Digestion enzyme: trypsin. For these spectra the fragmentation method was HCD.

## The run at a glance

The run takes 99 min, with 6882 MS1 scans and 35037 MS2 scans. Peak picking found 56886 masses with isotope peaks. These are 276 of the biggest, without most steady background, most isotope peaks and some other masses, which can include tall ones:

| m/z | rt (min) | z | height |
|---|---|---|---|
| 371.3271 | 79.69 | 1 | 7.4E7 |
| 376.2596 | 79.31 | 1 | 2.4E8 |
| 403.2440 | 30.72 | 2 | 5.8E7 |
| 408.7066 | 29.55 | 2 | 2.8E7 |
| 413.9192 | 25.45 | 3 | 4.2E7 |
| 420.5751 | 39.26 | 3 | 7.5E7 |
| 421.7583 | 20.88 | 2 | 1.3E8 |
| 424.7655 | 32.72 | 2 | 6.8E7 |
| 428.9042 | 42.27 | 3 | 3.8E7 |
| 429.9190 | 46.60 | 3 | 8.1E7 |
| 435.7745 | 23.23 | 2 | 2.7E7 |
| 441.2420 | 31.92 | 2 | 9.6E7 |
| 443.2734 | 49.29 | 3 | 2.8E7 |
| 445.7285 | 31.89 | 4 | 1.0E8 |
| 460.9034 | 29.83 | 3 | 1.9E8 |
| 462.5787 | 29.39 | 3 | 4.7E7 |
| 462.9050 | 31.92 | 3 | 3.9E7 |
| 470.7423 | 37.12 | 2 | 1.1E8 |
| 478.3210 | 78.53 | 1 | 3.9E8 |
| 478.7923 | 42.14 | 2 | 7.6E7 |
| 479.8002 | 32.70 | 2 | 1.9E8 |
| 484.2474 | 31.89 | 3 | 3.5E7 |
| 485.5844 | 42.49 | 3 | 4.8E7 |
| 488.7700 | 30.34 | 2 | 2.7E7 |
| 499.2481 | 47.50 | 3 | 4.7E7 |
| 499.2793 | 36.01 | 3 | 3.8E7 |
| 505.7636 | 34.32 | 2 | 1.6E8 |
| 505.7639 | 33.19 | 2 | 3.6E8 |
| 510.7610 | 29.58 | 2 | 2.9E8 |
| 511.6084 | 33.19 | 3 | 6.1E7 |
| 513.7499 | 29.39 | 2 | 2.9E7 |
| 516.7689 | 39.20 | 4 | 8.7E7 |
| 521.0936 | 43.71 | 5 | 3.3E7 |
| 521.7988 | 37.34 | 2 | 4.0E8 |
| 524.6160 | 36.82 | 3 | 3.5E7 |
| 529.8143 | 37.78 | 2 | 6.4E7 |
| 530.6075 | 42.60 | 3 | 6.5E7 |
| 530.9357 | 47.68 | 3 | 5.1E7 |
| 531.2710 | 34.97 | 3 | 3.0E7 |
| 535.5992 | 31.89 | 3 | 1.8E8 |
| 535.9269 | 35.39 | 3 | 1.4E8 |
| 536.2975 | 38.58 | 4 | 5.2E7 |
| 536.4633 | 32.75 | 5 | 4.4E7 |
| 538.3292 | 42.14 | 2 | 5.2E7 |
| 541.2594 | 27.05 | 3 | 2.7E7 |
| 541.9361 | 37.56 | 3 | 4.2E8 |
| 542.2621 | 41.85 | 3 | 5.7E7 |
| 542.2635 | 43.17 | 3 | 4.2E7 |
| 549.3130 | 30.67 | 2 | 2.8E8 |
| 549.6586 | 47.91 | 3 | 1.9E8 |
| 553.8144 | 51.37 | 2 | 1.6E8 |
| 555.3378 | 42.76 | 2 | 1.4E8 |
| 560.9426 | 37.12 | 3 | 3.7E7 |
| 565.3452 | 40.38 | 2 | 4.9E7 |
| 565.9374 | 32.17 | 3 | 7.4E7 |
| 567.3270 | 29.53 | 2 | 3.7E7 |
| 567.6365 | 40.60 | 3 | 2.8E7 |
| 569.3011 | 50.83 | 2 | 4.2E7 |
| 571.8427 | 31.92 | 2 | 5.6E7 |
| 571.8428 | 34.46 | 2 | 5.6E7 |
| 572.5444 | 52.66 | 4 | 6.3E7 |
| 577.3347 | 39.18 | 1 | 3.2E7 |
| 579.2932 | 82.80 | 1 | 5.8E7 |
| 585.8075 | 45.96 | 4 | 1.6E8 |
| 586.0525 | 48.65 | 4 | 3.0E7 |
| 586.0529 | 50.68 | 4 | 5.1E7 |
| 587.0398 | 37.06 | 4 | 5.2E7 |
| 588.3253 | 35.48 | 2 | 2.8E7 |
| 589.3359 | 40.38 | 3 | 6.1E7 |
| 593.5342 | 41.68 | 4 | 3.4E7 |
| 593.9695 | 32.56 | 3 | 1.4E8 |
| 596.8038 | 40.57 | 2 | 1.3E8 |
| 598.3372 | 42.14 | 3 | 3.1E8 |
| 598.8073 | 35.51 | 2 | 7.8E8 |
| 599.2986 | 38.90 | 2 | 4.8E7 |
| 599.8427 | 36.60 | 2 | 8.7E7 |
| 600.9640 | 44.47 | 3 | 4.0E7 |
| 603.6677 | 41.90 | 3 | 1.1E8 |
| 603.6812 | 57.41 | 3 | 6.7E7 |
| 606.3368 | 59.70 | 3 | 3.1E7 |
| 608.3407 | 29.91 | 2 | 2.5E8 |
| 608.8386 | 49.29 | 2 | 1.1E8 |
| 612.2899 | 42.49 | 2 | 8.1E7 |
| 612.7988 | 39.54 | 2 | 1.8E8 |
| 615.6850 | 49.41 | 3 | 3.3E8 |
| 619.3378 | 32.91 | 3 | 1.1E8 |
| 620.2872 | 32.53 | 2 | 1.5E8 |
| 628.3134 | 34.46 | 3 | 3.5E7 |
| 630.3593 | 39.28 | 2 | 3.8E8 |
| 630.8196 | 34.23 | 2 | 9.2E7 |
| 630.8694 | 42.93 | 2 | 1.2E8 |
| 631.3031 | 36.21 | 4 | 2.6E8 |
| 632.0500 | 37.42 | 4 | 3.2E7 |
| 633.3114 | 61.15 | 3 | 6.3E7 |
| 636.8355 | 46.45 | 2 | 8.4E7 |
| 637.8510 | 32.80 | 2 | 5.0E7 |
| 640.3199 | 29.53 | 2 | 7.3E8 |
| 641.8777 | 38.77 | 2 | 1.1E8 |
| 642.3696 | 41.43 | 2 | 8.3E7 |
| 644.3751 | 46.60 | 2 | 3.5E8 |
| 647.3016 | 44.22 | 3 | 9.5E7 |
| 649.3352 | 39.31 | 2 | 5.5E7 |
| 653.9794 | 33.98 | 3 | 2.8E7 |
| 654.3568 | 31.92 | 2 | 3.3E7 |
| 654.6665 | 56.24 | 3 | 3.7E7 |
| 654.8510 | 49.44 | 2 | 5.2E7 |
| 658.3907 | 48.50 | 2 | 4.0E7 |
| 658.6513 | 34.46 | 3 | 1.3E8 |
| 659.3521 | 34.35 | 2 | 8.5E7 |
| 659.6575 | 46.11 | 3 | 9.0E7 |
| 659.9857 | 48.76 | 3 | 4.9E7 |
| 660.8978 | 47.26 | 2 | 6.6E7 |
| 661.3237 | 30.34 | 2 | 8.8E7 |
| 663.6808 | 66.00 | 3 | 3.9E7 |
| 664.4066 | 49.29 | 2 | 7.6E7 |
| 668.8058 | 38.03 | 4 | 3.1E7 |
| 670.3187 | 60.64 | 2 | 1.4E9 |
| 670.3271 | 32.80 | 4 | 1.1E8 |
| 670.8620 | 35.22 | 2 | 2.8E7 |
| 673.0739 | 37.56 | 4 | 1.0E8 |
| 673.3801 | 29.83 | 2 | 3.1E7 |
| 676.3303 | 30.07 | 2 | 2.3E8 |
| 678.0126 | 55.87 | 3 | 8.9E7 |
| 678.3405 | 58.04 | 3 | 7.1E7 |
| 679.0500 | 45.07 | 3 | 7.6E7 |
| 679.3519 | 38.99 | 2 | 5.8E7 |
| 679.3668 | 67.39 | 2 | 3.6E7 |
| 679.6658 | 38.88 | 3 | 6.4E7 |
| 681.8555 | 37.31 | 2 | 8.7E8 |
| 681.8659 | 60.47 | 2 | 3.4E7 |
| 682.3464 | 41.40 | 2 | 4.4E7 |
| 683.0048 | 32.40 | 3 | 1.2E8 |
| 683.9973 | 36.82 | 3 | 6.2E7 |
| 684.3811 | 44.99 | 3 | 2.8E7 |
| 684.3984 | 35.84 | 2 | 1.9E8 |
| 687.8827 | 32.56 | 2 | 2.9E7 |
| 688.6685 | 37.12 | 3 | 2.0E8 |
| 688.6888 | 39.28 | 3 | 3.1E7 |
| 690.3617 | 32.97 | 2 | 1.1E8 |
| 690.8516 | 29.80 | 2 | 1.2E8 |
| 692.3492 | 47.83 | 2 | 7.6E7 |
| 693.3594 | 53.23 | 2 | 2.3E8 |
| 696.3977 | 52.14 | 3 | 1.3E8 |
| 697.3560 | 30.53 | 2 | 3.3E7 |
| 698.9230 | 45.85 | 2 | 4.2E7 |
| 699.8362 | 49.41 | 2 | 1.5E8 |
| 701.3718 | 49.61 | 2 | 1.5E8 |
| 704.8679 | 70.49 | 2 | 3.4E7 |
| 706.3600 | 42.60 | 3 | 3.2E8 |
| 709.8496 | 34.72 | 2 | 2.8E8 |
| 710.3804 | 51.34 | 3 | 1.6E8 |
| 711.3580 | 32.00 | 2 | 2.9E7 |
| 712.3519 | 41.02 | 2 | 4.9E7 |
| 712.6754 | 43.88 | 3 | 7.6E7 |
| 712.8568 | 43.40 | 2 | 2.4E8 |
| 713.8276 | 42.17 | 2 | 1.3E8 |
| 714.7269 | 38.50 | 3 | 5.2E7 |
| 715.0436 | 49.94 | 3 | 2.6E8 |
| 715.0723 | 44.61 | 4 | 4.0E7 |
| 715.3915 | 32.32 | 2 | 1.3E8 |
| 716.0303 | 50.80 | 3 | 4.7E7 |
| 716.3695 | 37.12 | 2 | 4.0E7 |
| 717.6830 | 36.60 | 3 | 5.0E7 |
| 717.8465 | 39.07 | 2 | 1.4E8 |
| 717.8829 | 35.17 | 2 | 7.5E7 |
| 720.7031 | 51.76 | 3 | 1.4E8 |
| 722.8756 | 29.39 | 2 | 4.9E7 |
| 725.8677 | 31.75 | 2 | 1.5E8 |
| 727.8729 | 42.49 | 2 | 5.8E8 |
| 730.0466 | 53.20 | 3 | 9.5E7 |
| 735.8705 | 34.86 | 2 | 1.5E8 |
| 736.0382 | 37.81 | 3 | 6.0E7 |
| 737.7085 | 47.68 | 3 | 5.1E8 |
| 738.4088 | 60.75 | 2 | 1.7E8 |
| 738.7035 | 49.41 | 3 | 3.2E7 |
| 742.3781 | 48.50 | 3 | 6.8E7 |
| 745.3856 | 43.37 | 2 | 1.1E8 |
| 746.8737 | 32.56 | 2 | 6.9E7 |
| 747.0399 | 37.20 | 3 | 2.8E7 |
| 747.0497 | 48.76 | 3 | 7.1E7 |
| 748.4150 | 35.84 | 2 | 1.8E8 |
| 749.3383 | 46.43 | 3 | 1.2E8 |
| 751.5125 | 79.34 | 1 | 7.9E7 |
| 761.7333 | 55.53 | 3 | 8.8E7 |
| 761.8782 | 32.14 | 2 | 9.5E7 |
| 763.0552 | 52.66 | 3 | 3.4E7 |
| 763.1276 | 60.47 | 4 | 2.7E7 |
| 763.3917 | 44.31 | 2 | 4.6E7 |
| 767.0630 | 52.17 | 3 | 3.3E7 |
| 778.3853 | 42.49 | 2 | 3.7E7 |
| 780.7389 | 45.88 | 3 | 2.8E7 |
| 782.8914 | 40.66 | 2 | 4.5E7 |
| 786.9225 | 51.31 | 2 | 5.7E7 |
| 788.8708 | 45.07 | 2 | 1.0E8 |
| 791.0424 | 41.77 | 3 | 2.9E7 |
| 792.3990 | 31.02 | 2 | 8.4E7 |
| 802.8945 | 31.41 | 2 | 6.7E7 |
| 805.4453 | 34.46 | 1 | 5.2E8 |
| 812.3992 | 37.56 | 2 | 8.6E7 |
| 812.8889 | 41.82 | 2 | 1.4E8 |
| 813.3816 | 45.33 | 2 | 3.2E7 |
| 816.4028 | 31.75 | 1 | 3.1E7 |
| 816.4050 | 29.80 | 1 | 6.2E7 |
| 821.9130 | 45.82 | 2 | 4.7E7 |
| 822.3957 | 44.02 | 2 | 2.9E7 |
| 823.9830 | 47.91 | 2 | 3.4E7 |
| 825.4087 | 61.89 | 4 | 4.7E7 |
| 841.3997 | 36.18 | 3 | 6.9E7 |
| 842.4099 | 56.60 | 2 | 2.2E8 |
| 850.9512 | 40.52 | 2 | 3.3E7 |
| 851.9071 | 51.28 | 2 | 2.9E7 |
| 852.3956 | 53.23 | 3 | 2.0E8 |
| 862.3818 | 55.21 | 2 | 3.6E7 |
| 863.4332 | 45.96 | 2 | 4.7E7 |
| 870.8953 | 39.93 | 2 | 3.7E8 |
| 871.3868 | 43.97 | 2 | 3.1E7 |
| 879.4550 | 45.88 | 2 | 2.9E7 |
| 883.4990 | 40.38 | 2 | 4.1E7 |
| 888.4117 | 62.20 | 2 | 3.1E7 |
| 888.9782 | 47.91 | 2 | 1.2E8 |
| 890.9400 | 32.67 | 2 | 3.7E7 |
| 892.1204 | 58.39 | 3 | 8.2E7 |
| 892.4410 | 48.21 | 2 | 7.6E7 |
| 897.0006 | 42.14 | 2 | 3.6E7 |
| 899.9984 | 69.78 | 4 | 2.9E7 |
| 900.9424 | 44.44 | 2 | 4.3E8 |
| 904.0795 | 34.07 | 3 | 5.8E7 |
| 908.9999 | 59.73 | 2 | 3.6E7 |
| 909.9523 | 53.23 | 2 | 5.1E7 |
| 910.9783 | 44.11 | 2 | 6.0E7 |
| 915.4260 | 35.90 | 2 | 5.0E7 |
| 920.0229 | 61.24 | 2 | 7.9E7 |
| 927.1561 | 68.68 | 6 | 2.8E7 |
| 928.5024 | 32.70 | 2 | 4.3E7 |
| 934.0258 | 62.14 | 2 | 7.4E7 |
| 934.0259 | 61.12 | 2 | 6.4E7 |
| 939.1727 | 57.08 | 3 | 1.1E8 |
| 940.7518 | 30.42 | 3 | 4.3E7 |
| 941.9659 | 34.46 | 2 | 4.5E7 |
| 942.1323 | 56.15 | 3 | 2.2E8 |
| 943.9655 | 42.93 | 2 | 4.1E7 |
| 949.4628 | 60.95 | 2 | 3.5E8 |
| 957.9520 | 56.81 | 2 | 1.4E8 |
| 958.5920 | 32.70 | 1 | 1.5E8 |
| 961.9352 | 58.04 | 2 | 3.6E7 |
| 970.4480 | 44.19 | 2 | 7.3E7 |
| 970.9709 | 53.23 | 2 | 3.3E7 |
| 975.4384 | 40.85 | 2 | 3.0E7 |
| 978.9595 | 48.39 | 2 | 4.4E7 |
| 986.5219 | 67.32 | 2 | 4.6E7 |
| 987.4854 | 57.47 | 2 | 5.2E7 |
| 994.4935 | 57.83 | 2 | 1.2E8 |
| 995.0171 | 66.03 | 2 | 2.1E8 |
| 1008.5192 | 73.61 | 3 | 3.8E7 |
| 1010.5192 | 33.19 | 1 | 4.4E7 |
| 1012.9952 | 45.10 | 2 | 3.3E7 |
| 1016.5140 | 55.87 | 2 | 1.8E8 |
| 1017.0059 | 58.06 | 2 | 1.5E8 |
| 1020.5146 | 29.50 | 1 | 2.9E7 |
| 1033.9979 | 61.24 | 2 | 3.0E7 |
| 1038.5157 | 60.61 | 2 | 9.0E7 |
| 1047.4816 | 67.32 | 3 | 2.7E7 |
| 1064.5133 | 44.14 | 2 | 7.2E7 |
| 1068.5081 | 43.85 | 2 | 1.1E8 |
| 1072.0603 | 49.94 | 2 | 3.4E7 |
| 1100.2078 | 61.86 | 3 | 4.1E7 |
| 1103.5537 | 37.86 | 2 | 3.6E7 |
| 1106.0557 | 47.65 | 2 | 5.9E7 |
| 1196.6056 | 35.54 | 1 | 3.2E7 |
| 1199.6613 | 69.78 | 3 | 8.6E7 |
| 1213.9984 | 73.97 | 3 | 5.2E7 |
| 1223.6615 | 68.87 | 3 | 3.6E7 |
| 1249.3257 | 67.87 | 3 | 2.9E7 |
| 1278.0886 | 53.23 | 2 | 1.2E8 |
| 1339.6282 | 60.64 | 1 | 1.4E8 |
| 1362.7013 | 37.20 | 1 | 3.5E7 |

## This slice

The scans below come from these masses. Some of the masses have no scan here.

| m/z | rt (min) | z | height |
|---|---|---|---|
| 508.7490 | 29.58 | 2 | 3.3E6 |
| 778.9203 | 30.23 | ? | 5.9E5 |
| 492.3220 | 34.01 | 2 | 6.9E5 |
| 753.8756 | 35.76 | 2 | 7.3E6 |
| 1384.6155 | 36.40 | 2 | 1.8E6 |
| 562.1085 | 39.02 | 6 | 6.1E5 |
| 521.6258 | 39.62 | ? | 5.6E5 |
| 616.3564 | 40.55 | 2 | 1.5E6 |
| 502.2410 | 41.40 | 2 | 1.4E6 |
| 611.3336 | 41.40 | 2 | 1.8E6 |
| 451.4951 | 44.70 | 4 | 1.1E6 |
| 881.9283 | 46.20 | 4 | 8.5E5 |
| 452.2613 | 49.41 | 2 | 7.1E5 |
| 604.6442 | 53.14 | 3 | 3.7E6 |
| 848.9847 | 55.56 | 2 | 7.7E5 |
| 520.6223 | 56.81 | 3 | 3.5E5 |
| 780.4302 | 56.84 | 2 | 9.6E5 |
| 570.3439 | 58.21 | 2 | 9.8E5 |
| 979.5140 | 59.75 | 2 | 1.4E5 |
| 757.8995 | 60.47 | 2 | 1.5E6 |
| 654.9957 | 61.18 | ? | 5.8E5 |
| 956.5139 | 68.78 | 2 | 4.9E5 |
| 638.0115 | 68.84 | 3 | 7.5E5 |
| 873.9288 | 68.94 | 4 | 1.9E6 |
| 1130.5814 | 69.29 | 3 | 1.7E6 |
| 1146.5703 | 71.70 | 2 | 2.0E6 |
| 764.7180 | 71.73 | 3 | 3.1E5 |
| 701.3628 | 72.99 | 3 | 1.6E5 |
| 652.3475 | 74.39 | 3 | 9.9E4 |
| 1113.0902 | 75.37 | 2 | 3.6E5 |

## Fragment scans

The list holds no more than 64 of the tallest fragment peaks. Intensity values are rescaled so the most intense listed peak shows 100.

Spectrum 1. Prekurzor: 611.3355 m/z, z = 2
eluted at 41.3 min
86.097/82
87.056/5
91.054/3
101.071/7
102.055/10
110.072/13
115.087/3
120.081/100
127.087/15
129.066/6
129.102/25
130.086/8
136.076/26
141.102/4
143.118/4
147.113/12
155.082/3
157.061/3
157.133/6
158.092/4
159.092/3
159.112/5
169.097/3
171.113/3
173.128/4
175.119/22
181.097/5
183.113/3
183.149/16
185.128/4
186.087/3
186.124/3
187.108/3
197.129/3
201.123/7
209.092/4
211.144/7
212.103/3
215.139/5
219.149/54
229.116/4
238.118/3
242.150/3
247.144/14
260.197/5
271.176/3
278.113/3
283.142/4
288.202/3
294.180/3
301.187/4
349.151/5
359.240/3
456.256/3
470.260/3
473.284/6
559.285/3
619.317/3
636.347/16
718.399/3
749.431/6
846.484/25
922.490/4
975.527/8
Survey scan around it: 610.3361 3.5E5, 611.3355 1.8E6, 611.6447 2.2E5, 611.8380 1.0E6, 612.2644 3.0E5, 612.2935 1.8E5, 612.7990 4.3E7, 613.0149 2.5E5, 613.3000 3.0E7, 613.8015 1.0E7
Assignment: FVEPIYNAIR
Conf.: 99%
Explained peaks:
175.119	y1+
288.202	y2+
359.240	y3+
473.284	y4+
636.347	y5+
749.431	y6+
846.484	y7+
975.527	y8+
247.144	b2+
158.092	y1-NH3+
271.176	y2-NH3+
456.256	y4-NH3+
619.317	y5-NH3+
219.149	a2+
157.133	int. AI-CO
183.149	int. PI-CO
185.128	int. AI
186.087	int. NA
211.144	int. PI
278.113	int. YN
349.151	int. YNA
559.285	int. PIYNA
86.097	immonium L/I
87.056	immonium N
102.055	immonium E
120.081	immonium F
136.076	immonium Y

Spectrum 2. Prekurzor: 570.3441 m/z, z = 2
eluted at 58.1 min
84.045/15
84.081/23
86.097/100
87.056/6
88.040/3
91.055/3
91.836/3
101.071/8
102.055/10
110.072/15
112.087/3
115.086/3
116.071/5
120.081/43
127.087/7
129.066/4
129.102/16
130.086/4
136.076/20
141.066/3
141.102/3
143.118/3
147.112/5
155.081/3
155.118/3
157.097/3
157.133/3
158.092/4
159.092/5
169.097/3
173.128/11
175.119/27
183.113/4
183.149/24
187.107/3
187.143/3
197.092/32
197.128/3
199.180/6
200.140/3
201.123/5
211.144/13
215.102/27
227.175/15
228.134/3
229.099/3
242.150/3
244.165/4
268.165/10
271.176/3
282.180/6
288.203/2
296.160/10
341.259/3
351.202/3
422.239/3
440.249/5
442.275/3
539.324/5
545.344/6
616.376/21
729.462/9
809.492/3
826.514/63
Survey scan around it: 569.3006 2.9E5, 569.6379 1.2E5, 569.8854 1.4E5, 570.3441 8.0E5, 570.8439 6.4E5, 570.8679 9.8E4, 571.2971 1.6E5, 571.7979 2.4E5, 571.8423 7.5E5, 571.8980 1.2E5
Assignment: (ac)-ATVPLASAVLR
Conf.: 99%
Explained peaks:
175.119	y1+
288.203	y2+
545.344	y5+
616.376	y6+
729.462	y7+
826.514	y8+
215.102	b2+
158.092	y1-NH3+
271.176	y2-NH3+
809.492	y8-NH3+
197.092	b2-H2O+
296.160	b3-H2O+
187.107	a2+
173.128	int. TV-CO
183.113	int. TV-H2O
183.149	int. PL-CO
197.128	int. VP
201.123	int. TV
211.144	int. PL
282.180	int. PLA
440.249	int. PLASA
86.097	immonium L/I
112.087	immonium R-NH3

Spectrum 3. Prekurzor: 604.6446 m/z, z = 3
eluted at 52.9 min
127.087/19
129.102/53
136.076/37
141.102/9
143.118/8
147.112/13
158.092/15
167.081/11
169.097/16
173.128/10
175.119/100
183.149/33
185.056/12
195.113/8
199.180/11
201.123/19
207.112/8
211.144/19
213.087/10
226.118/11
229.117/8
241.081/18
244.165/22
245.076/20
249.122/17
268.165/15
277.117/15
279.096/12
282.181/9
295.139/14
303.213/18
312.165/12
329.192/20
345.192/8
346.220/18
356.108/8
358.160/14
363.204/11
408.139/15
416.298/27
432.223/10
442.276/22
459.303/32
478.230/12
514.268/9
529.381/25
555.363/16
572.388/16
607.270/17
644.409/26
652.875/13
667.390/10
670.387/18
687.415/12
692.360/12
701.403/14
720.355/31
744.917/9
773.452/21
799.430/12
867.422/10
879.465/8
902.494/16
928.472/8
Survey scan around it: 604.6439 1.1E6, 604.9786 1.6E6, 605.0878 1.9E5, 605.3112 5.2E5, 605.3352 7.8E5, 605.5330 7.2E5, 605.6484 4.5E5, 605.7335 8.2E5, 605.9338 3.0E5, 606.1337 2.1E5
Assignment: KAYDELFEEDLLK(carb)R
Conf.: 90%
Explained peaks:
175.119	y1+
346.220	y2+
459.303	y3+
572.388	y4+
687.415	y5+
363.204	b3+
478.230	b4+
607.270	b5+
720.355	b6+
867.422	b7+
158.092	y1-NH3+
329.192	y2-NH3+
442.276	y3-NH3+
555.363	y4-NH3+
670.387	y5-NH3+
799.430	y6-NH3+
928.472	y7-NH3+
345.192	b3-H2O+
692.360	a6+
358.160	int. DEL
408.139	int. YDE
136.076	immonium Y

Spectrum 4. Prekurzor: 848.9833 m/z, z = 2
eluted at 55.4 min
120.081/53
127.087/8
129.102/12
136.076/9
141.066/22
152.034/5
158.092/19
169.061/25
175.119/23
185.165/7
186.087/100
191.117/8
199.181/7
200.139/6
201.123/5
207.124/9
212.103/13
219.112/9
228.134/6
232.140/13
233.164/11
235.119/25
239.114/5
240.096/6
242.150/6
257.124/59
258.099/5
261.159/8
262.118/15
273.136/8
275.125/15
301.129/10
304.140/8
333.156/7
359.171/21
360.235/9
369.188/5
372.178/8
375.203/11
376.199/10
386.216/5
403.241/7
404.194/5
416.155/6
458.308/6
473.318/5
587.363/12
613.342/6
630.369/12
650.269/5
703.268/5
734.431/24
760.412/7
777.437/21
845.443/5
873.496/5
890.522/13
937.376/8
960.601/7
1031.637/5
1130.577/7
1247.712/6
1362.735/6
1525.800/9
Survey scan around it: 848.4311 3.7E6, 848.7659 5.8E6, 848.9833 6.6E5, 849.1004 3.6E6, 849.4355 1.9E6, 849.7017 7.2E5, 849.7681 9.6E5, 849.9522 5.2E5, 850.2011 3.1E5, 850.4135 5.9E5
Assignment: LVAGLLGVESGQDAVLR
Conf.: 65%
Could also be: something else [35%]
Explained peaks:
175.119	y1+
458.308	y4+
845.443	y8+
1130.577	y11+
158.092	y1-NH3+
613.342	y12-H2O++
185.165	a2+

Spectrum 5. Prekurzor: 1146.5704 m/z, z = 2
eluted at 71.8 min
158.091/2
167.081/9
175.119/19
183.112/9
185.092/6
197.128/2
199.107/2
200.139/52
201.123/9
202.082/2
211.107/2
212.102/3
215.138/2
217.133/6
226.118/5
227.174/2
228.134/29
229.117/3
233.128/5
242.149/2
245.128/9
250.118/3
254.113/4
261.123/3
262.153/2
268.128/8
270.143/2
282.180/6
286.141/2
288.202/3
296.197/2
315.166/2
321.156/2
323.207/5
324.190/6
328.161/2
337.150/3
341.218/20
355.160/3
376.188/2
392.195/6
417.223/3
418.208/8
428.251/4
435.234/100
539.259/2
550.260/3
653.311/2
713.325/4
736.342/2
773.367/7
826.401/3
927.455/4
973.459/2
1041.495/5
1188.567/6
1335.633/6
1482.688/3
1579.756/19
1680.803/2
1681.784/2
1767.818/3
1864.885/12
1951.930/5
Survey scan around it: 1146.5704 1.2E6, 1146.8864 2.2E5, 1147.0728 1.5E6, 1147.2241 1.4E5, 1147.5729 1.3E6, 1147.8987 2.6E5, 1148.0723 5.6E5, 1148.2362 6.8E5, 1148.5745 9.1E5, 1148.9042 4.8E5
Assignment: NLLSPSTPFFFNTLYDPYR
Conf.: 99%
Explained peaks:
175.119	y1+
435.234	y3+
550.260	y4+
713.325	y5+
826.401	y6+
927.455	y7+
1041.495	y8+
1188.567	y9+
1335.633	y10+
1579.756	y12+
1680.803	y13+
1864.885	y15+
1951.930	y16+
228.134	b2+
341.218	b3+
428.251	b4+
158.091	y1-NH3+
321.156	y2-NH3+
417.223	y3-H2O+
418.208	y3-NH3+
211.107	b2-NH3+
323.207	b3-H2O+
324.190	b3-NH3+
200.139	a2+
167.081	int. SP-H2O
183.112	int. LS-H2O
185.092	int. SP
197.128	int. TL-H2O
199.107	int. TP
201.123	int. LS
215.138	int. TL
217.133	int. PF-CO
227.174	int. LL
233.128	int. PY-CO
245.128	int. PF
261.123	int. PY
268.128	int. PST-H2O
286.141	int. PST
392.195	int. PFF
653.311	int. PFFFN

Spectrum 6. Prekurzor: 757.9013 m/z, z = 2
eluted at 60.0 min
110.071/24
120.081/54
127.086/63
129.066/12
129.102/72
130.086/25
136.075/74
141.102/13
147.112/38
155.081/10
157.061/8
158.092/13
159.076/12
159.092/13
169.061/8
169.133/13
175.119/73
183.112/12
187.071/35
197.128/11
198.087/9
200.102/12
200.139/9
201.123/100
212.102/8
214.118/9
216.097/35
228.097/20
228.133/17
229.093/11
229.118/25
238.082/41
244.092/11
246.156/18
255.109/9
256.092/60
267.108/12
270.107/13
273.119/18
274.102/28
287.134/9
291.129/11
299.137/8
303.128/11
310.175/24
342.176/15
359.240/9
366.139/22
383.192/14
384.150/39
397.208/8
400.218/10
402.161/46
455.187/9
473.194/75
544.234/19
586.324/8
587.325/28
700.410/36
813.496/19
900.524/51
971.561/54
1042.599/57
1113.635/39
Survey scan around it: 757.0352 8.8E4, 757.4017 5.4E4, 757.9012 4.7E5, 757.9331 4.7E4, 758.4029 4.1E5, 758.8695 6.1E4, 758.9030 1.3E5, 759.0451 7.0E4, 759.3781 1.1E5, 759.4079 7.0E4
Assignment: (ac)-GSSQAAASILNNIAR
Conf.: 99%
Explained peaks:
175.119	y1+
246.156	y2+
359.240	y3+
587.325	y5+
700.410	y6+
813.496	y7+
900.524	y8+
971.561	y9+
1042.599	y10+
1113.635	y11+
187.071	b2+
274.102	b3+
402.161	b4+
473.194	b5+
544.234	b6+
158.092	y1-NH3+
169.061	b2-H2O+
256.092	b3-H2O+
384.150	b4-H2O+
455.187	b5-H2O+
159.076	a2+
183.112	int. SI-H2O
198.087	int. SQ-H2O
200.102	int. QA
200.139	int. LN-CO
201.123	int. SI
214.118	int. AAA
216.097	int. SQ
228.133	int. LN
229.093	int. NN
287.134	int. SQA
303.128	int. SSQ
342.176	int. LNN

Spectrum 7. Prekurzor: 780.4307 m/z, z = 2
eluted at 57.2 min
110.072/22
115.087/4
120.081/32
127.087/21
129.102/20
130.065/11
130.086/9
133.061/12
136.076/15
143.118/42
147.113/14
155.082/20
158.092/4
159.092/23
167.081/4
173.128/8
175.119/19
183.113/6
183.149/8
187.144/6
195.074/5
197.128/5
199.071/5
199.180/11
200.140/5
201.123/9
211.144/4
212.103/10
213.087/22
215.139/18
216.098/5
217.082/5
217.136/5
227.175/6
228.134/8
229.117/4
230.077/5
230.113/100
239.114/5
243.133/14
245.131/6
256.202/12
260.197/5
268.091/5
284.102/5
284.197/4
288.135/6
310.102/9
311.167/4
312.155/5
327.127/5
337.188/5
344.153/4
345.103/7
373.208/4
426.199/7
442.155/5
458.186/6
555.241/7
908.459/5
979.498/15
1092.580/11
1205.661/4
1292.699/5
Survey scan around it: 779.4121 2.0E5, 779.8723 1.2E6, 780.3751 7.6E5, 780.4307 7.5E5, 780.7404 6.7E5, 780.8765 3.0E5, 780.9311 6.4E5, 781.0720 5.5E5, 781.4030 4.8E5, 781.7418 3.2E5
Assignment: GPLSLLAQSQNLYR
Conf.: 99%
Explained peaks:
175.119	y1+
908.459	y7+
979.498	y8+
1092.580	y9+
1205.661	y10+
1292.699	y11+
155.082	b2+
158.092	y1-NH3+
337.188	b4-H2O+
127.087	a2+
136.076	immonium Y

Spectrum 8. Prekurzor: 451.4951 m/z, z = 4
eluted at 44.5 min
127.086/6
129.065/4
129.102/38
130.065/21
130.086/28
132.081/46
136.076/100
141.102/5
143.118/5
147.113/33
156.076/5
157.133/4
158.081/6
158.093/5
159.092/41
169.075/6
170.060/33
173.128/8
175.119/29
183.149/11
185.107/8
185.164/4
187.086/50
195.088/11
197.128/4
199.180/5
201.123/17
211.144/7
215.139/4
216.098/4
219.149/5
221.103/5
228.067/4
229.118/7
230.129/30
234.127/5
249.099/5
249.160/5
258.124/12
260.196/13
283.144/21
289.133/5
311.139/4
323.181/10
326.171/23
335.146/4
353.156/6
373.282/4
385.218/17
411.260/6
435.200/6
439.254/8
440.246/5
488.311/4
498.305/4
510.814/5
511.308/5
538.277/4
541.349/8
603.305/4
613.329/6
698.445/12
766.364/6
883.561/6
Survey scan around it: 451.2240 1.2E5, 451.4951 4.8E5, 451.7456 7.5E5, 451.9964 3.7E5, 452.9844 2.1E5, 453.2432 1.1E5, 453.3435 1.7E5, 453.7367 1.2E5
Assignment: AWFYSQHGKPLDILK
Conf.: 99%
Explained peaks:
147.113	y1+
260.196	y2+
373.282	y3+
488.311	y4+
698.445	y6+
883.561	y8+
510.814	y9++
258.124	b2+
129.102	y1-H2O+
130.086	y1-NH3+
230.129	a2+
323.181	int. HGK
326.171	int. PLD
335.146	int. SQH-H2O
353.156	int. SQH
439.254	int. PLDI
136.076	immonium Y
159.092	immonium W

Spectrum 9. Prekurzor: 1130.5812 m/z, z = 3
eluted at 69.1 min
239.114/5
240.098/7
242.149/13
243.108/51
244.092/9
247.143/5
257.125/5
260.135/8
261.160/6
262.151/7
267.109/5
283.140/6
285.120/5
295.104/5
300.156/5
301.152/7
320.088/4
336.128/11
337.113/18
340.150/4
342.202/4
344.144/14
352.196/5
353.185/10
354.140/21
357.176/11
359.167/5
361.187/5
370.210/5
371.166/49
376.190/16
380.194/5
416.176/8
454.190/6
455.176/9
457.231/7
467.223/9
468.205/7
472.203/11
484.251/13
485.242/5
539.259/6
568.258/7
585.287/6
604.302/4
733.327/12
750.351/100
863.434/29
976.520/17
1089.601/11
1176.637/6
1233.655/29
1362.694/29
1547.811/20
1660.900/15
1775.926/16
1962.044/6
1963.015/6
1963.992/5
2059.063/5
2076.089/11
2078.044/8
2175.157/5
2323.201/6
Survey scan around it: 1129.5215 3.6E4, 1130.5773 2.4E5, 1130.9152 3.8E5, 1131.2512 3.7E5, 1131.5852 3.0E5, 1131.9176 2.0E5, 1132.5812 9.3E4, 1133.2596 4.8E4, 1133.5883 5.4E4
Assignment: NQQLQDLDLFVNSVDLK(cam)EGSLLLPNYNSR
Conf.: 45%
Could also be: NQQLQDLDIFVNSVDIK(cam)EGSLLLPNYNSR [45%]
Explained peaks for the leading candidate:
262.151	y2+
376.190	y3+
539.259	y4+
750.351	y6+
863.434	y7+
976.520	y8+
1089.601	y9+
1176.637	y10+
1233.655	y11+
1362.694	y12+
1547.811	y13+
1660.900	y14+
1775.926	y15+
1962.044	y17+
2076.089	y18+
2175.157	y19+
243.108	b2+
371.166	b3+
484.251	b4+
359.167	y3-NH3+
733.327	y6-NH3+
2059.063	y18-NH3+
354.140	b3-NH3+
467.223	b4-NH3+
242.149	int. QL
244.092	int. QD
247.143	int. FV
257.125	int. QQ
261.160	int. LF
283.140	int. VNS-H2O
301.152	int. VNS
342.202	int. LDL
344.144	int. DLD
357.176	int. LQD
361.187	int. FVN
370.210	int. QQL
416.176	int. NSVD
457.231	int. DLDL
472.203	int. QDLD

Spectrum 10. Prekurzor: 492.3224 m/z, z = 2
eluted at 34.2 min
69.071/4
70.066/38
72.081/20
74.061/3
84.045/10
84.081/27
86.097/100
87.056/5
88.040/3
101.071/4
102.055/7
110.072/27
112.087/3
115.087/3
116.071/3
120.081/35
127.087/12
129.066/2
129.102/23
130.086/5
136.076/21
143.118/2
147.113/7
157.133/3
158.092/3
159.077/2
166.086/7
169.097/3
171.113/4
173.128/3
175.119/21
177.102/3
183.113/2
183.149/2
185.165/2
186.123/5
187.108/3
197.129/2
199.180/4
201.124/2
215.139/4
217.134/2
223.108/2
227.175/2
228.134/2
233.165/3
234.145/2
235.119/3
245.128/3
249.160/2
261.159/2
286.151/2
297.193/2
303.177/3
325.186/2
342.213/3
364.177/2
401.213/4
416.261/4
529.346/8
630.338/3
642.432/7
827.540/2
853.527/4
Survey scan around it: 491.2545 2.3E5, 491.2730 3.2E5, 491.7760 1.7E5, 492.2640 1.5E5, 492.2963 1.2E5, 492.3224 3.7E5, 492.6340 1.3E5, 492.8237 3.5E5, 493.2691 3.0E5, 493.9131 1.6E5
Assignment: IGK(carb)LLLQR
Conf.: 70%
Could also be: something else [30%]
Explained peaks:
175.119	y1+
303.177	y2+
416.261	y3+
529.346	y4+
642.432	y5+
171.113	b2+
342.213	b3+
158.092	y1-NH3+
286.151	y2-NH3+
853.527	y7-NH3+
325.186	b3-NH3+
143.118	a2+
84.045	immonium Q-NH3
86.097	immonium L/I
101.071	immonium Q
112.087	immonium R-NH3

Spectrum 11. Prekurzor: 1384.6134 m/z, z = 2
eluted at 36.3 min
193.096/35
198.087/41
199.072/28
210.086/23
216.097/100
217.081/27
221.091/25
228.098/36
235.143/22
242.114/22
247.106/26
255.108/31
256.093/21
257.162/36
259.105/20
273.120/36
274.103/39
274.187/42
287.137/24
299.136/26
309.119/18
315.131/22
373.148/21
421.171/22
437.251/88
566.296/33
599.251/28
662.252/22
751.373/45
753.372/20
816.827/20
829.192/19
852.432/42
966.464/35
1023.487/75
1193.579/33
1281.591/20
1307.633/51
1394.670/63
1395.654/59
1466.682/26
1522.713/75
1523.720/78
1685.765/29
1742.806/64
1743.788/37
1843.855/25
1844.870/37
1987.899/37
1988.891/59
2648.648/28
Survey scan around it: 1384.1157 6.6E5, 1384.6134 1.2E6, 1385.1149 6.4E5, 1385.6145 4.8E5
Assignment: TNTDGAGYGSTGYGASGGGIGNTGQEYVR selected as M+1
Conf.: 99%
Explained peaks:
274.187	y2+
437.251	y3+
566.296	y4+
751.373	y6+
852.432	y7+
966.464	y8+
1023.487	y9+
1193.579	y11+
1307.633	y13+
1394.670	y14+
1522.713	y16+
1685.765	y17+
1742.806	y18+
1843.855	y19+
1987.899	y21+
216.097	b2+
257.162	y2-NH3+
198.087	b2-H2O+
199.072	b2-NH3+
299.136	b3-H2O+
599.251	b7-H2O+
193.096	int. GY-CO
217.081	int. TD
221.091	int. GY
255.108	int. GNT-H2O
256.093	int. TDG-H2O
259.105	int. SGGG
273.120	int. GNT
274.103	int. TDG
287.137	int. TGQ
315.131	int. GQE
421.171	int. QEY
1523.720	y16+ iso1
1844.870	y19+ iso1
1988.891	y21+ iso1

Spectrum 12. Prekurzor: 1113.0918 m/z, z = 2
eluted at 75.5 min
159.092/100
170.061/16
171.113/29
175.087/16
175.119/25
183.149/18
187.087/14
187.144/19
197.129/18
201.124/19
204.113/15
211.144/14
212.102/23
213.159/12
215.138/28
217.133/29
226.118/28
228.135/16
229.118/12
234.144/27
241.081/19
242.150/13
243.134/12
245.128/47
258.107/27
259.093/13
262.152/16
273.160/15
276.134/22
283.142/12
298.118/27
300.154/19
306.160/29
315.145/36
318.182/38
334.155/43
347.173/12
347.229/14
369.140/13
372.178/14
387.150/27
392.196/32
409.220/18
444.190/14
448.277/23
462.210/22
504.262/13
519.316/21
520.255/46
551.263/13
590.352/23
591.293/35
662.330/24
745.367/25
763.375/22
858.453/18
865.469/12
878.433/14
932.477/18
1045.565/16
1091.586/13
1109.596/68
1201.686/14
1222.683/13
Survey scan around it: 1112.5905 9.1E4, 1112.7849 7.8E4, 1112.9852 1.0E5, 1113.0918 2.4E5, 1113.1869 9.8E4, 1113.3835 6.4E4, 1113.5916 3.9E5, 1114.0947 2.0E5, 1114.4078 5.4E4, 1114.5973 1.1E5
Assignment: GIFWQEEIIPFFQAATLSK
Conf.: 90%
Explained peaks:
234.144	y2+
347.229	y3+
448.277	y4+
519.316	y5+
590.352	y6+
865.469	y8+
1109.596	y10+
1222.683	y11+
171.113	b2+
318.182	b3+
504.262	b4+
1091.586	y10-H2O+
347.173	int. FQA
369.140	int. QEE-H2O
372.178	int. EEI
387.150	int. QEE
392.196	int. PFF
444.190	int. WQE
462.210	int. FWQ
520.255	int. PFFQ
591.293	int. PFFQA
662.330	int. PFFQAA
159.092	immonium W

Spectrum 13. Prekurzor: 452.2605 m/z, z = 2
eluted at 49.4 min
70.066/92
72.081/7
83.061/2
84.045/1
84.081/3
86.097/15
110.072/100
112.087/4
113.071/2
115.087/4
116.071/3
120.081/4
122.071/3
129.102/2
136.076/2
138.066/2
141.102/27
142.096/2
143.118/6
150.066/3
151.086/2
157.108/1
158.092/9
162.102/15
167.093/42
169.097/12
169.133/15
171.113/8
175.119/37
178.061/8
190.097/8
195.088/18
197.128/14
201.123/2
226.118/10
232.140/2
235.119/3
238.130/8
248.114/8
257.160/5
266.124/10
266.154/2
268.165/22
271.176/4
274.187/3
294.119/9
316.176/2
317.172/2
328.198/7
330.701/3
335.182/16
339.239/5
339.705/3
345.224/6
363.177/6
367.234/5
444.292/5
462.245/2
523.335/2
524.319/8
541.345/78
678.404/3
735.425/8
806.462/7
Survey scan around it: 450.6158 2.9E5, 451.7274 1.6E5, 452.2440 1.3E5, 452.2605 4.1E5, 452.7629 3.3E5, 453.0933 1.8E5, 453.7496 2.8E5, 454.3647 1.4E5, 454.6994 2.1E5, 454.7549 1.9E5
Assignment: PAGHPVAVR
Conf.: 99%
Explained peaks:
175.119	y1+
274.187	y2+
345.224	y3+
444.292	y4+
541.345	y5+
271.176	y5++
678.404	y6+
339.705	y6++
735.425	y7+
806.462	y8+
169.097	b2+
226.118	b3+
363.177	b4+
157.108	y1-H2O+
158.092	y1-NH3+
257.160	y2-NH3+
328.198	y3-NH3+
524.319	y5-NH3+
151.086	b2-H2O+
141.102	a2+
335.182	a4+
143.118	int. VA-CO
167.093	int. GH-CO
169.133	int. PV-CO
171.113	int. VA
195.088	int. GH
197.128	int. PV
235.119	int. HP
266.124	int. AGH
268.165	int. PVA
367.234	int. PVAV
70.066	immonium P
72.081	immonium V
110.072	immonium H
112.087	immonium R-NH3

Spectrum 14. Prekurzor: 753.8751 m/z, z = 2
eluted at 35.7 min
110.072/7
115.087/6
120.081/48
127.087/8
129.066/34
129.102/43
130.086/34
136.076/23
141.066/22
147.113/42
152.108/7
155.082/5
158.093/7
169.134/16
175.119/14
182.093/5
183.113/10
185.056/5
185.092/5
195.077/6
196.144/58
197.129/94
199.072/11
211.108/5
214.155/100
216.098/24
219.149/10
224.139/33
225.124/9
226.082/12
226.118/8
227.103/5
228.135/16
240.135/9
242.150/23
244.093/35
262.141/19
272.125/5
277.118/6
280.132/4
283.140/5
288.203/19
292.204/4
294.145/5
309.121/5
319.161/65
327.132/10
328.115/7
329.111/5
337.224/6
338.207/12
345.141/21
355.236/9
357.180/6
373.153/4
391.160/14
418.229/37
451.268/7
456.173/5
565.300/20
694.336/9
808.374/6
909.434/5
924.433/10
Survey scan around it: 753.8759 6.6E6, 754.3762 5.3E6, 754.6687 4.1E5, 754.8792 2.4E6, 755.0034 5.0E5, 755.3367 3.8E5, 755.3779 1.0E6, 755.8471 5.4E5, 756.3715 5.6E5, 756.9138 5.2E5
Assignment: QLLNETNEFVGDK
Conf.: 99%
Explained peaks:
147.113	y1+
262.141	y2+
319.161	y3+
418.229	y4+
565.300	y5+
694.336	y6+
808.374	y7+
909.434	y8+
242.150	b2+
355.236	b3+
129.102	y1-H2O+
130.086	y1-NH3+
224.139	b2-H2O+
225.124	b2-NH3+
337.224	b3-H2O+
338.207	b3-NH3+
451.268	b4-H2O+
924.433	b8-H2O+
214.155	a2+
216.098	int. TN
226.082	int. NE-H2O
228.135	int. LN
244.093	int. NE
272.125	int. VGD
277.118	int. EF
327.132	int. NET-H2O
345.141	int. NET
357.180	int. LNE
373.153	int. NEF-H2O
391.160	int. NEF
120.081	immonium F

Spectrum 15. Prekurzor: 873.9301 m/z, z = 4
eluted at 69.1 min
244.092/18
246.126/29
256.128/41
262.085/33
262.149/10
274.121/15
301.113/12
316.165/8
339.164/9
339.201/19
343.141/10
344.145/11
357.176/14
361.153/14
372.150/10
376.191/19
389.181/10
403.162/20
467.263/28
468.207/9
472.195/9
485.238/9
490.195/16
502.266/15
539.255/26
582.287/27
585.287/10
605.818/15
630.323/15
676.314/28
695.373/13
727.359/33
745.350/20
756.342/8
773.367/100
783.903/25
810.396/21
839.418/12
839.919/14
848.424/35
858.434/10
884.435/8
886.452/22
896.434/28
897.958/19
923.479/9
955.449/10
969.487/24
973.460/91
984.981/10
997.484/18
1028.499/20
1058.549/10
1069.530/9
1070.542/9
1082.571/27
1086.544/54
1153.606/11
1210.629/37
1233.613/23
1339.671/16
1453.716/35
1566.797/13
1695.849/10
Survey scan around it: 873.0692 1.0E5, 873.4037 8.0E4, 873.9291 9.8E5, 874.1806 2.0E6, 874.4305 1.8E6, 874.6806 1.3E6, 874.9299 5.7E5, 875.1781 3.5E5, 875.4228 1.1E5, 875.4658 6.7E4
Assignment: YPQLQDLDLFVSC(cam)VEINEGALMLPHYNSRA
Conf.: 90%
Explained peaks:
389.181	b3+
502.266	b4+
630.323	b5+
745.350	b6+
858.434	b7+
973.460	b8+
1086.544	b9+
1233.613	b10+
485.238	b4-NH3+
955.449	b8-H2O+
1058.549	a9+
301.113	int. NEG
316.165	int. ALM
339.201	int. PQL
344.145	int. DLD
357.176	int. LQD
372.150	int. NEGA
467.263	int. PQLQ
582.287	int. PQLQD
695.373	int. PQLQDL

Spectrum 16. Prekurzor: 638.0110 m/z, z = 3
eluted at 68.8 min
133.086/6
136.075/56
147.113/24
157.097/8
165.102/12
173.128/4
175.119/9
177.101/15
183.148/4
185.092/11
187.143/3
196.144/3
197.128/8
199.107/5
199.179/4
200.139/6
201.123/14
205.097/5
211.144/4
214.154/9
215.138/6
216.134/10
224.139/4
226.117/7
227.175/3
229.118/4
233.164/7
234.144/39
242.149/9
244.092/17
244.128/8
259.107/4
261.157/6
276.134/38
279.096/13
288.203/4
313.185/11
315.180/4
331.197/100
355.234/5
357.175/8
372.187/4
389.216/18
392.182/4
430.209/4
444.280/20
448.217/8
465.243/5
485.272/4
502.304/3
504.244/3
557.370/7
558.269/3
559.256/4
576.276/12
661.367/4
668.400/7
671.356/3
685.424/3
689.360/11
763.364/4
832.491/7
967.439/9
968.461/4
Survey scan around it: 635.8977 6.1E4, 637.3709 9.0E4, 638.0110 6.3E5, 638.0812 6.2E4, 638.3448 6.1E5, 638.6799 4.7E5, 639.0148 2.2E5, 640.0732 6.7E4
Assignment: GFKDQIYDIFQLLPSK
Conf.: 99%
Explained peaks:
147.113	y1+
234.144	y2+
331.197	y3+
444.280	y4+
557.370	y5+
685.424	y6+
832.491	y7+
205.097	b2+
448.217	b4+
576.276	b5+
689.360	b6+
216.134	y2-H2O+
313.185	y3-H2O+
157.097	y3-H2O++
668.400	y6-NH3+
315.180	b3-H2O+
430.209	b4-H2O+
558.269	b5-H2O+
671.356	b6-H2O+
177.101	a2+
661.367	a6+
183.148	int. LP-CO
185.092	int. PS
199.179	int. LL-CO
201.123	int. DI-CO
211.144	int. LP
214.154	int. QI-CO
227.175	int. LL
229.118	int. DI
233.164	int. IF-CO
242.149	int. QI
244.092	int. DQ
244.128	int. KD
261.157	int. IF
276.134	int. FQ
279.096	int. YD
355.234	int. QLL
357.175	int. DQI
372.187	int. KDQ
389.216	int. IFQ
392.182	int. IYD
485.272	int. KDQI
502.304	int. IFQL
504.244	int. DIFQ
136.075	immonium Y

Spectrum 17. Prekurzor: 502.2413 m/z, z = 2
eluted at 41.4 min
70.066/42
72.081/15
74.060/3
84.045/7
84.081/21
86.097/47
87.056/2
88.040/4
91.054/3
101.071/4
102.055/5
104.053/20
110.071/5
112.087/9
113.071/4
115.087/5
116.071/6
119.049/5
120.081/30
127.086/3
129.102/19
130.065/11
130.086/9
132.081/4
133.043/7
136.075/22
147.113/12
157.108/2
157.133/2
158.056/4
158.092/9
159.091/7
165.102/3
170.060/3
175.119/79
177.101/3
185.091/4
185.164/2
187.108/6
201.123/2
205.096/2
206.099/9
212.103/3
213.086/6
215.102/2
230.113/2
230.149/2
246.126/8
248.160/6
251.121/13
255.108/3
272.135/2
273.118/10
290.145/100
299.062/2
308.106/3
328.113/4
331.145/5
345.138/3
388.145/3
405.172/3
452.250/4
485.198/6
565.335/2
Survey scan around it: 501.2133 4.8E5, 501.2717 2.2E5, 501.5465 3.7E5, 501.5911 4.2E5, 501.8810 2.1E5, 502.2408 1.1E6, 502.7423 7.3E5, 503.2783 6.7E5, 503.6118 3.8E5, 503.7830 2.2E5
Assignment: MFC(cam)IGFTK
Conf.: 98%
Explained peaks:
147.113	y1+
248.160	y2+
452.250	y4+
565.335	y5+
129.102	y1-H2O+
130.086	y1-NH3+
230.149	y2-H2O+
251.121	a2+
331.145	int. C(cam)IG
74.060	immonium T
84.081	immonium K-NH3
86.097	immonium L/I
104.053	immonium M
120.081	immonium F
133.043	immonium C(cam)

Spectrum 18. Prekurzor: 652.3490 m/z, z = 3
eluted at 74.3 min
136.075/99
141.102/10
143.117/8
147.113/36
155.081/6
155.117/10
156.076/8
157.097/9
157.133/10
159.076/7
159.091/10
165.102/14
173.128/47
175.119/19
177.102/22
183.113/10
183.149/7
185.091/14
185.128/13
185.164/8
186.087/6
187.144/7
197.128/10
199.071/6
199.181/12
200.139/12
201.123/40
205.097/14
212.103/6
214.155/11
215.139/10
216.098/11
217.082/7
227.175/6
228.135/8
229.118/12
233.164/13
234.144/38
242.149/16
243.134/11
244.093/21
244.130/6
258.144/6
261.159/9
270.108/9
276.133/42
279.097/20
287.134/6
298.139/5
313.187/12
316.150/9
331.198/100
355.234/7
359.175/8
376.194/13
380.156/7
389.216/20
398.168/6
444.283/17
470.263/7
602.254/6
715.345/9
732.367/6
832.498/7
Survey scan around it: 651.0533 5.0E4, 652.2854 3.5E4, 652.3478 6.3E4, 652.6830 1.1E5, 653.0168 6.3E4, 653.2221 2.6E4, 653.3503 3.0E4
Compared with scan 16, this peptide measures about 43.01 Da heavier. Shared peaks include scan 16's b2+, y1+, y2+, y3+, y4+ and y7+. Shifted by that mass: scan 16's b6+ to 732.367.
Assignment: GFK(carb)DQIYDIFQLLPSK
Conf.: 90%
Explained peaks:
147.113	y1+
234.144	y2+
331.198	y3+
444.283	y4+
832.498	y7+
205.097	b2+
376.194	b3+
732.367	b6+
313.187	y3-H2O+
157.097	y3-H2O++
359.175	b3-NH3+
602.254	b5-NH3+
715.345	b6-NH3+
177.102	a2+
185.091	int. PS
199.181	int. LL-CO
201.123	int. DI-CO
214.155	int. QI-CO
216.098	int. DQ-CO
227.175	int. LL
229.118	int. DI
233.164	int. IF-CO
242.149	int. QI
244.093	int. DQ
261.159	int. IF
276.133	int. FQ
279.097	int. YD
287.134	int. K(carb)D
355.234	int. QLL
389.216	int. IFQ
136.075	immonium Y

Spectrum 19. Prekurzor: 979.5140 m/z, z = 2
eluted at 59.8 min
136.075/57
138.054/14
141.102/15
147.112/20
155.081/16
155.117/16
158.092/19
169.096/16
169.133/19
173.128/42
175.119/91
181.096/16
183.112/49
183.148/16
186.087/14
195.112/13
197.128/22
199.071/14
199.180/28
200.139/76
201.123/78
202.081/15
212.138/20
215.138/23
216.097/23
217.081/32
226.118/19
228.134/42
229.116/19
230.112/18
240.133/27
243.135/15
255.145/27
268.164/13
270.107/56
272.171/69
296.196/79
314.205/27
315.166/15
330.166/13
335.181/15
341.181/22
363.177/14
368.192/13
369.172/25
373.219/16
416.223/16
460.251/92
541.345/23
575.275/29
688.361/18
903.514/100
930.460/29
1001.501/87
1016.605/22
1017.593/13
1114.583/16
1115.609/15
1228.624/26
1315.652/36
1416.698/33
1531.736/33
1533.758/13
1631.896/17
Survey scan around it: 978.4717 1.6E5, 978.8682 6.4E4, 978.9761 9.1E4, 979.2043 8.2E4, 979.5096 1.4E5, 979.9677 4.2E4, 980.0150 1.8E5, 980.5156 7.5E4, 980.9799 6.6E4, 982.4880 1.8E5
Assignment: ISLLDTSNIANQLDSTPR
Conf.: 99%
Explained peaks:
175.119	y1+
272.171	y2+
373.219	y3+
460.251	y4+
575.275	y5+
688.361	y6+
930.460	y8+
1001.501	y9+
1114.583	y10+
1228.624	y11+
1315.652	y12+
1416.698	y13+
1531.736	y14+
201.123	b2+
314.205	b3+
158.092	y1-NH3+
255.145	y2-NH3+
183.112	b2-H2O+
296.196	b3-H2O+
173.128	a2+
186.087	int. AN
199.071	int. DT-H2O
200.139	int. NI-CO
202.081	int. SN
217.081	int. DT
228.134	int. NI
229.116	int. LD
315.166	int. SNI
330.166	int. LDT

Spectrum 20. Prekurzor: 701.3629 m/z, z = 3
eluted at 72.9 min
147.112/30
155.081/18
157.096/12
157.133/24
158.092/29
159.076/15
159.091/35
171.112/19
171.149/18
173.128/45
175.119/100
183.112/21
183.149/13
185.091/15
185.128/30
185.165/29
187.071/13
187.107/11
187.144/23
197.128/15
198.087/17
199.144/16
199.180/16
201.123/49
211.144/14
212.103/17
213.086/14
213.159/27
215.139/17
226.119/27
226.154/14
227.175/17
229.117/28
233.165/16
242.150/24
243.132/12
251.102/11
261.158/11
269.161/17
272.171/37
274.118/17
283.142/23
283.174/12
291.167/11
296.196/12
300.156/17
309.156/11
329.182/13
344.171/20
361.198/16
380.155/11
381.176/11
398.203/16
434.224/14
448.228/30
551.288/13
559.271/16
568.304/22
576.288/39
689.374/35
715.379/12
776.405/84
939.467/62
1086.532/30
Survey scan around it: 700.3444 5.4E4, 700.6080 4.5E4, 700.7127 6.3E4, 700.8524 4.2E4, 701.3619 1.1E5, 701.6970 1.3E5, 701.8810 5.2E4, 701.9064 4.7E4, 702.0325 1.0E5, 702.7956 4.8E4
Assignment: IGPK(carb)EFTSLFYSLQSWR
Conf.: 70%
Could also be: (carb)-IGPKEFTSLFYSLQSWR [15%]
Explained peaks for the leading candidate:
175.119	y1+
361.198	y2+
448.228	y3+
576.288	y4+
689.374	y5+
776.405	y6+
939.467	y7+
1086.532	y8+
171.112	b2+
568.304	b5+
715.379	b6+
158.092	y1-NH3+
344.171	y2-NH3+
551.288	b5-NH3+
329.182	int. SLQ
398.203	int. PK(carb)E
159.091	immonium W

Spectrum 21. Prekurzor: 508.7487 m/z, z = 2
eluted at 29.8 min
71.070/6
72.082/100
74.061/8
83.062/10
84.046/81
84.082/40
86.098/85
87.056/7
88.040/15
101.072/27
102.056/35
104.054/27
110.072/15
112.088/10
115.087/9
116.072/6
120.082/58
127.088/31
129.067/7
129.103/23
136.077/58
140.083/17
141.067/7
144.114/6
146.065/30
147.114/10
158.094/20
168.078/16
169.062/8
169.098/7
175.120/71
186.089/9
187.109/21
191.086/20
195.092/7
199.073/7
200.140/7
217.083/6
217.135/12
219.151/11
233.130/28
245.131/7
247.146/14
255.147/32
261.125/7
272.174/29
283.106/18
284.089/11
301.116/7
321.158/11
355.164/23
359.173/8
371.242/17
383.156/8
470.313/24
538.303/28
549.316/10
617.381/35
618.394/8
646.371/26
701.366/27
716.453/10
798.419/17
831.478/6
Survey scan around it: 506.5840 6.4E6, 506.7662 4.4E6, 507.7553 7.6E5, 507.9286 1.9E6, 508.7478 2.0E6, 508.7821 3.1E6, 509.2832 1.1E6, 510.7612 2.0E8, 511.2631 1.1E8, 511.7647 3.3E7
Assignment: MSPYSLYR
Conf.: 98%
Explained peaks:
175.120	y1+
538.303	y4+
701.366	y5+
798.419	y6+
158.094	y1-NH3+
321.158	y2-NH3+
191.086	a2+
86.098	immonium L/I
104.054	immonium M
112.088	immonium R-NH3
136.077	immonium Y

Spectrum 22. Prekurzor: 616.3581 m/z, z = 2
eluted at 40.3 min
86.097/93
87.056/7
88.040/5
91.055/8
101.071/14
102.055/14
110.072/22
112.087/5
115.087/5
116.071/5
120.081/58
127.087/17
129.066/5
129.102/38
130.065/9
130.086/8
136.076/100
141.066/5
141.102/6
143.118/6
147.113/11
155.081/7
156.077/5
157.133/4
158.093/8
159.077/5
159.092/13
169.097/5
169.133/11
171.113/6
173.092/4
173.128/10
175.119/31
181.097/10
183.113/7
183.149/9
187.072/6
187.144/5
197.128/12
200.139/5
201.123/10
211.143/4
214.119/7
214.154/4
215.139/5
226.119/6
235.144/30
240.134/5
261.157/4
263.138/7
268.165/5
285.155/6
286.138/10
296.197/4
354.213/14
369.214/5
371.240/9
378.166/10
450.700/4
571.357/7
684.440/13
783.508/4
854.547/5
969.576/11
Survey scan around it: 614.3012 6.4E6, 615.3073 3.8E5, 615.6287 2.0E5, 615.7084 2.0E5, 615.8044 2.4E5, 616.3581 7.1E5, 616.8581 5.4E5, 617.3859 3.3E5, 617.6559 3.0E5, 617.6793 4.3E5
Assignment: YVDAVLTVPVR
Conf.: 99%
Explained peaks:
175.119	y1+
371.240	y3+
571.357	y5+
684.440	y6+
783.508	y7+
854.547	y8+
969.576	y9+
263.138	b2+
378.166	b3+
158.093	y1-NH3+
354.213	y3-NH3+
235.144	a2+
143.118	int. AV-CO
159.077	int. DA-CO
169.133	int. VP-CO
171.113	int. AV
173.128	int. TV-CO
183.113	int. TV-H2O
187.072	int. DA
187.144	int. LT-CO
197.128	int. VP
201.123	int. TV
215.139	int. LT
286.138	int. VDA
296.197	int. VPV
86.097	immonium L/I
88.040	immonium D
112.087	immonium R-NH3
136.076	immonium Y

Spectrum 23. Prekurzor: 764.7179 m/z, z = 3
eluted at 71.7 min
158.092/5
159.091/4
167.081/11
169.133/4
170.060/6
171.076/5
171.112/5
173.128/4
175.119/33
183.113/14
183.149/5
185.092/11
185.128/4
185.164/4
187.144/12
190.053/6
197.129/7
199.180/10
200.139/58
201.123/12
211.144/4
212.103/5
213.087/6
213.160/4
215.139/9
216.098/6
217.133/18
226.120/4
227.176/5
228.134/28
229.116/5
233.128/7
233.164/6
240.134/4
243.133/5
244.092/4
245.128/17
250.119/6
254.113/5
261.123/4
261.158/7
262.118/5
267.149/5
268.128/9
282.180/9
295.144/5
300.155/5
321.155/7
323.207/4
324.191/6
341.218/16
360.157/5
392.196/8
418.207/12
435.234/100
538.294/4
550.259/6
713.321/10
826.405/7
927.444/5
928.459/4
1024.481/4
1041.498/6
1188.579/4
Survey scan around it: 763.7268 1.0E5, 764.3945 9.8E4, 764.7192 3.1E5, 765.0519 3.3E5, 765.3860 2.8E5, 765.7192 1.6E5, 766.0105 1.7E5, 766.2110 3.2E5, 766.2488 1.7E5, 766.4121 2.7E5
The same neutral mass as scan 5, at another charge and at about the same time. Recurring here: scan 5's b3+, y1+, y3+, y4+, y5+, y6+, y8+ and y9+.
Assignment: NLLSPSTPFFFNTLYDPYR
Conf.: 99%
Explained peaks:
175.119	y1+
435.234	y3+
550.259	y4+
713.321	y5+
826.405	y6+
1041.498	y8+
1188.579	y9+
228.134	b2+
341.218	b3+
158.092	y1-NH3+
321.155	y2-NH3+
418.207	y3-NH3+
1024.481	y8-NH3+
323.207	b3-H2O+
324.191	b3-NH3+
200.139	a2+
167.081	int. SP-H2O
173.128	int. LS-CO
183.113	int. LS-H2O
185.092	int. SP
187.144	int. TL-CO
197.129	int. TL-H2O
199.180	int. LL-CO
201.123	int. LS
213.087	int. DP
215.139	int. TL
216.098	int. NT
217.133	int. PF-CO
227.176	int. LL
233.128	int. PY-CO
245.128	int. PF
261.123	int. PY
262.118	int. FN
267.149	int. FF-CO
295.144	int. FF
392.196	int. PFF

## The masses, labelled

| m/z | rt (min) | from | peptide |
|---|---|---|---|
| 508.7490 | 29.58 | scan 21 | MSPYSLYR |
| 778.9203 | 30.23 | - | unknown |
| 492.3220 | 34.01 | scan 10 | IGK(carb)LLLQR (uncertain) |
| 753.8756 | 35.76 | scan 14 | QLLNETNEFVGDK |
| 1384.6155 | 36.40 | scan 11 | TNTDGAGYGSTGYGASGGGIGNTGQEYVR selected as M+1 |
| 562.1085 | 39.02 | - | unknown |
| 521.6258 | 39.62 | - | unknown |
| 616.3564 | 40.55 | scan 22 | YVDAVLTVPVR |
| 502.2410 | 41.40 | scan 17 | MFC(cam)IGFTK |
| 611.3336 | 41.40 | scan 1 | FVEPIYNAIR |
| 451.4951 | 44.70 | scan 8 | AWFYSQHGKPLDILK |
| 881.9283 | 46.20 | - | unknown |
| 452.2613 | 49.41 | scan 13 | PAGHPVAVR |
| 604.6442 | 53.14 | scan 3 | KAYDELFEEDLLK(carb)R |
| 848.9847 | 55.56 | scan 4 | LVAGLLGVESGQDAVLR (uncertain) |
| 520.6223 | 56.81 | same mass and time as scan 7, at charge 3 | GPLSLLAQSQNLYR |
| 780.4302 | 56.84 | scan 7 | GPLSLLAQSQNLYR |
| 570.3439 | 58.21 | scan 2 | (ac)-ATVPLASAVLR |
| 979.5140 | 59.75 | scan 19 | ISLLDTSNIANQLDSTPR |
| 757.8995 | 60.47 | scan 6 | (ac)-GSSQAAASILNNIAR |
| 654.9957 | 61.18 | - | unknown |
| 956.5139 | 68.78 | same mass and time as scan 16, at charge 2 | GFKDQIYDIFQLLPSK |
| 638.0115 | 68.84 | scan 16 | GFKDQIYDIFQLLPSK |
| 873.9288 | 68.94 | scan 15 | YPQLQDLDLFVSC(cam)VEINEGALMLPHYNSRA |
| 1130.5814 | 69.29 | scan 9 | NQQLQDLDLFVNSVDLK(cam)EGSLLLPNYNSR (I or L uncertain) |
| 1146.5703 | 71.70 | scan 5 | NLLSPSTPFFFNTLYDPYR |
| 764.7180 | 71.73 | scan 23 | NLLSPSTPFFFNTLYDPYR |
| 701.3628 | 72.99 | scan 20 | IGPK(carb)EFTSLFYSLQSWR (site uncertain) |
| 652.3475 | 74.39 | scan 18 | GFK(carb)DQIYDIFQLLPSK |
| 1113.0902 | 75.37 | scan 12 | GIFWQEEIIPFFQAATLSK |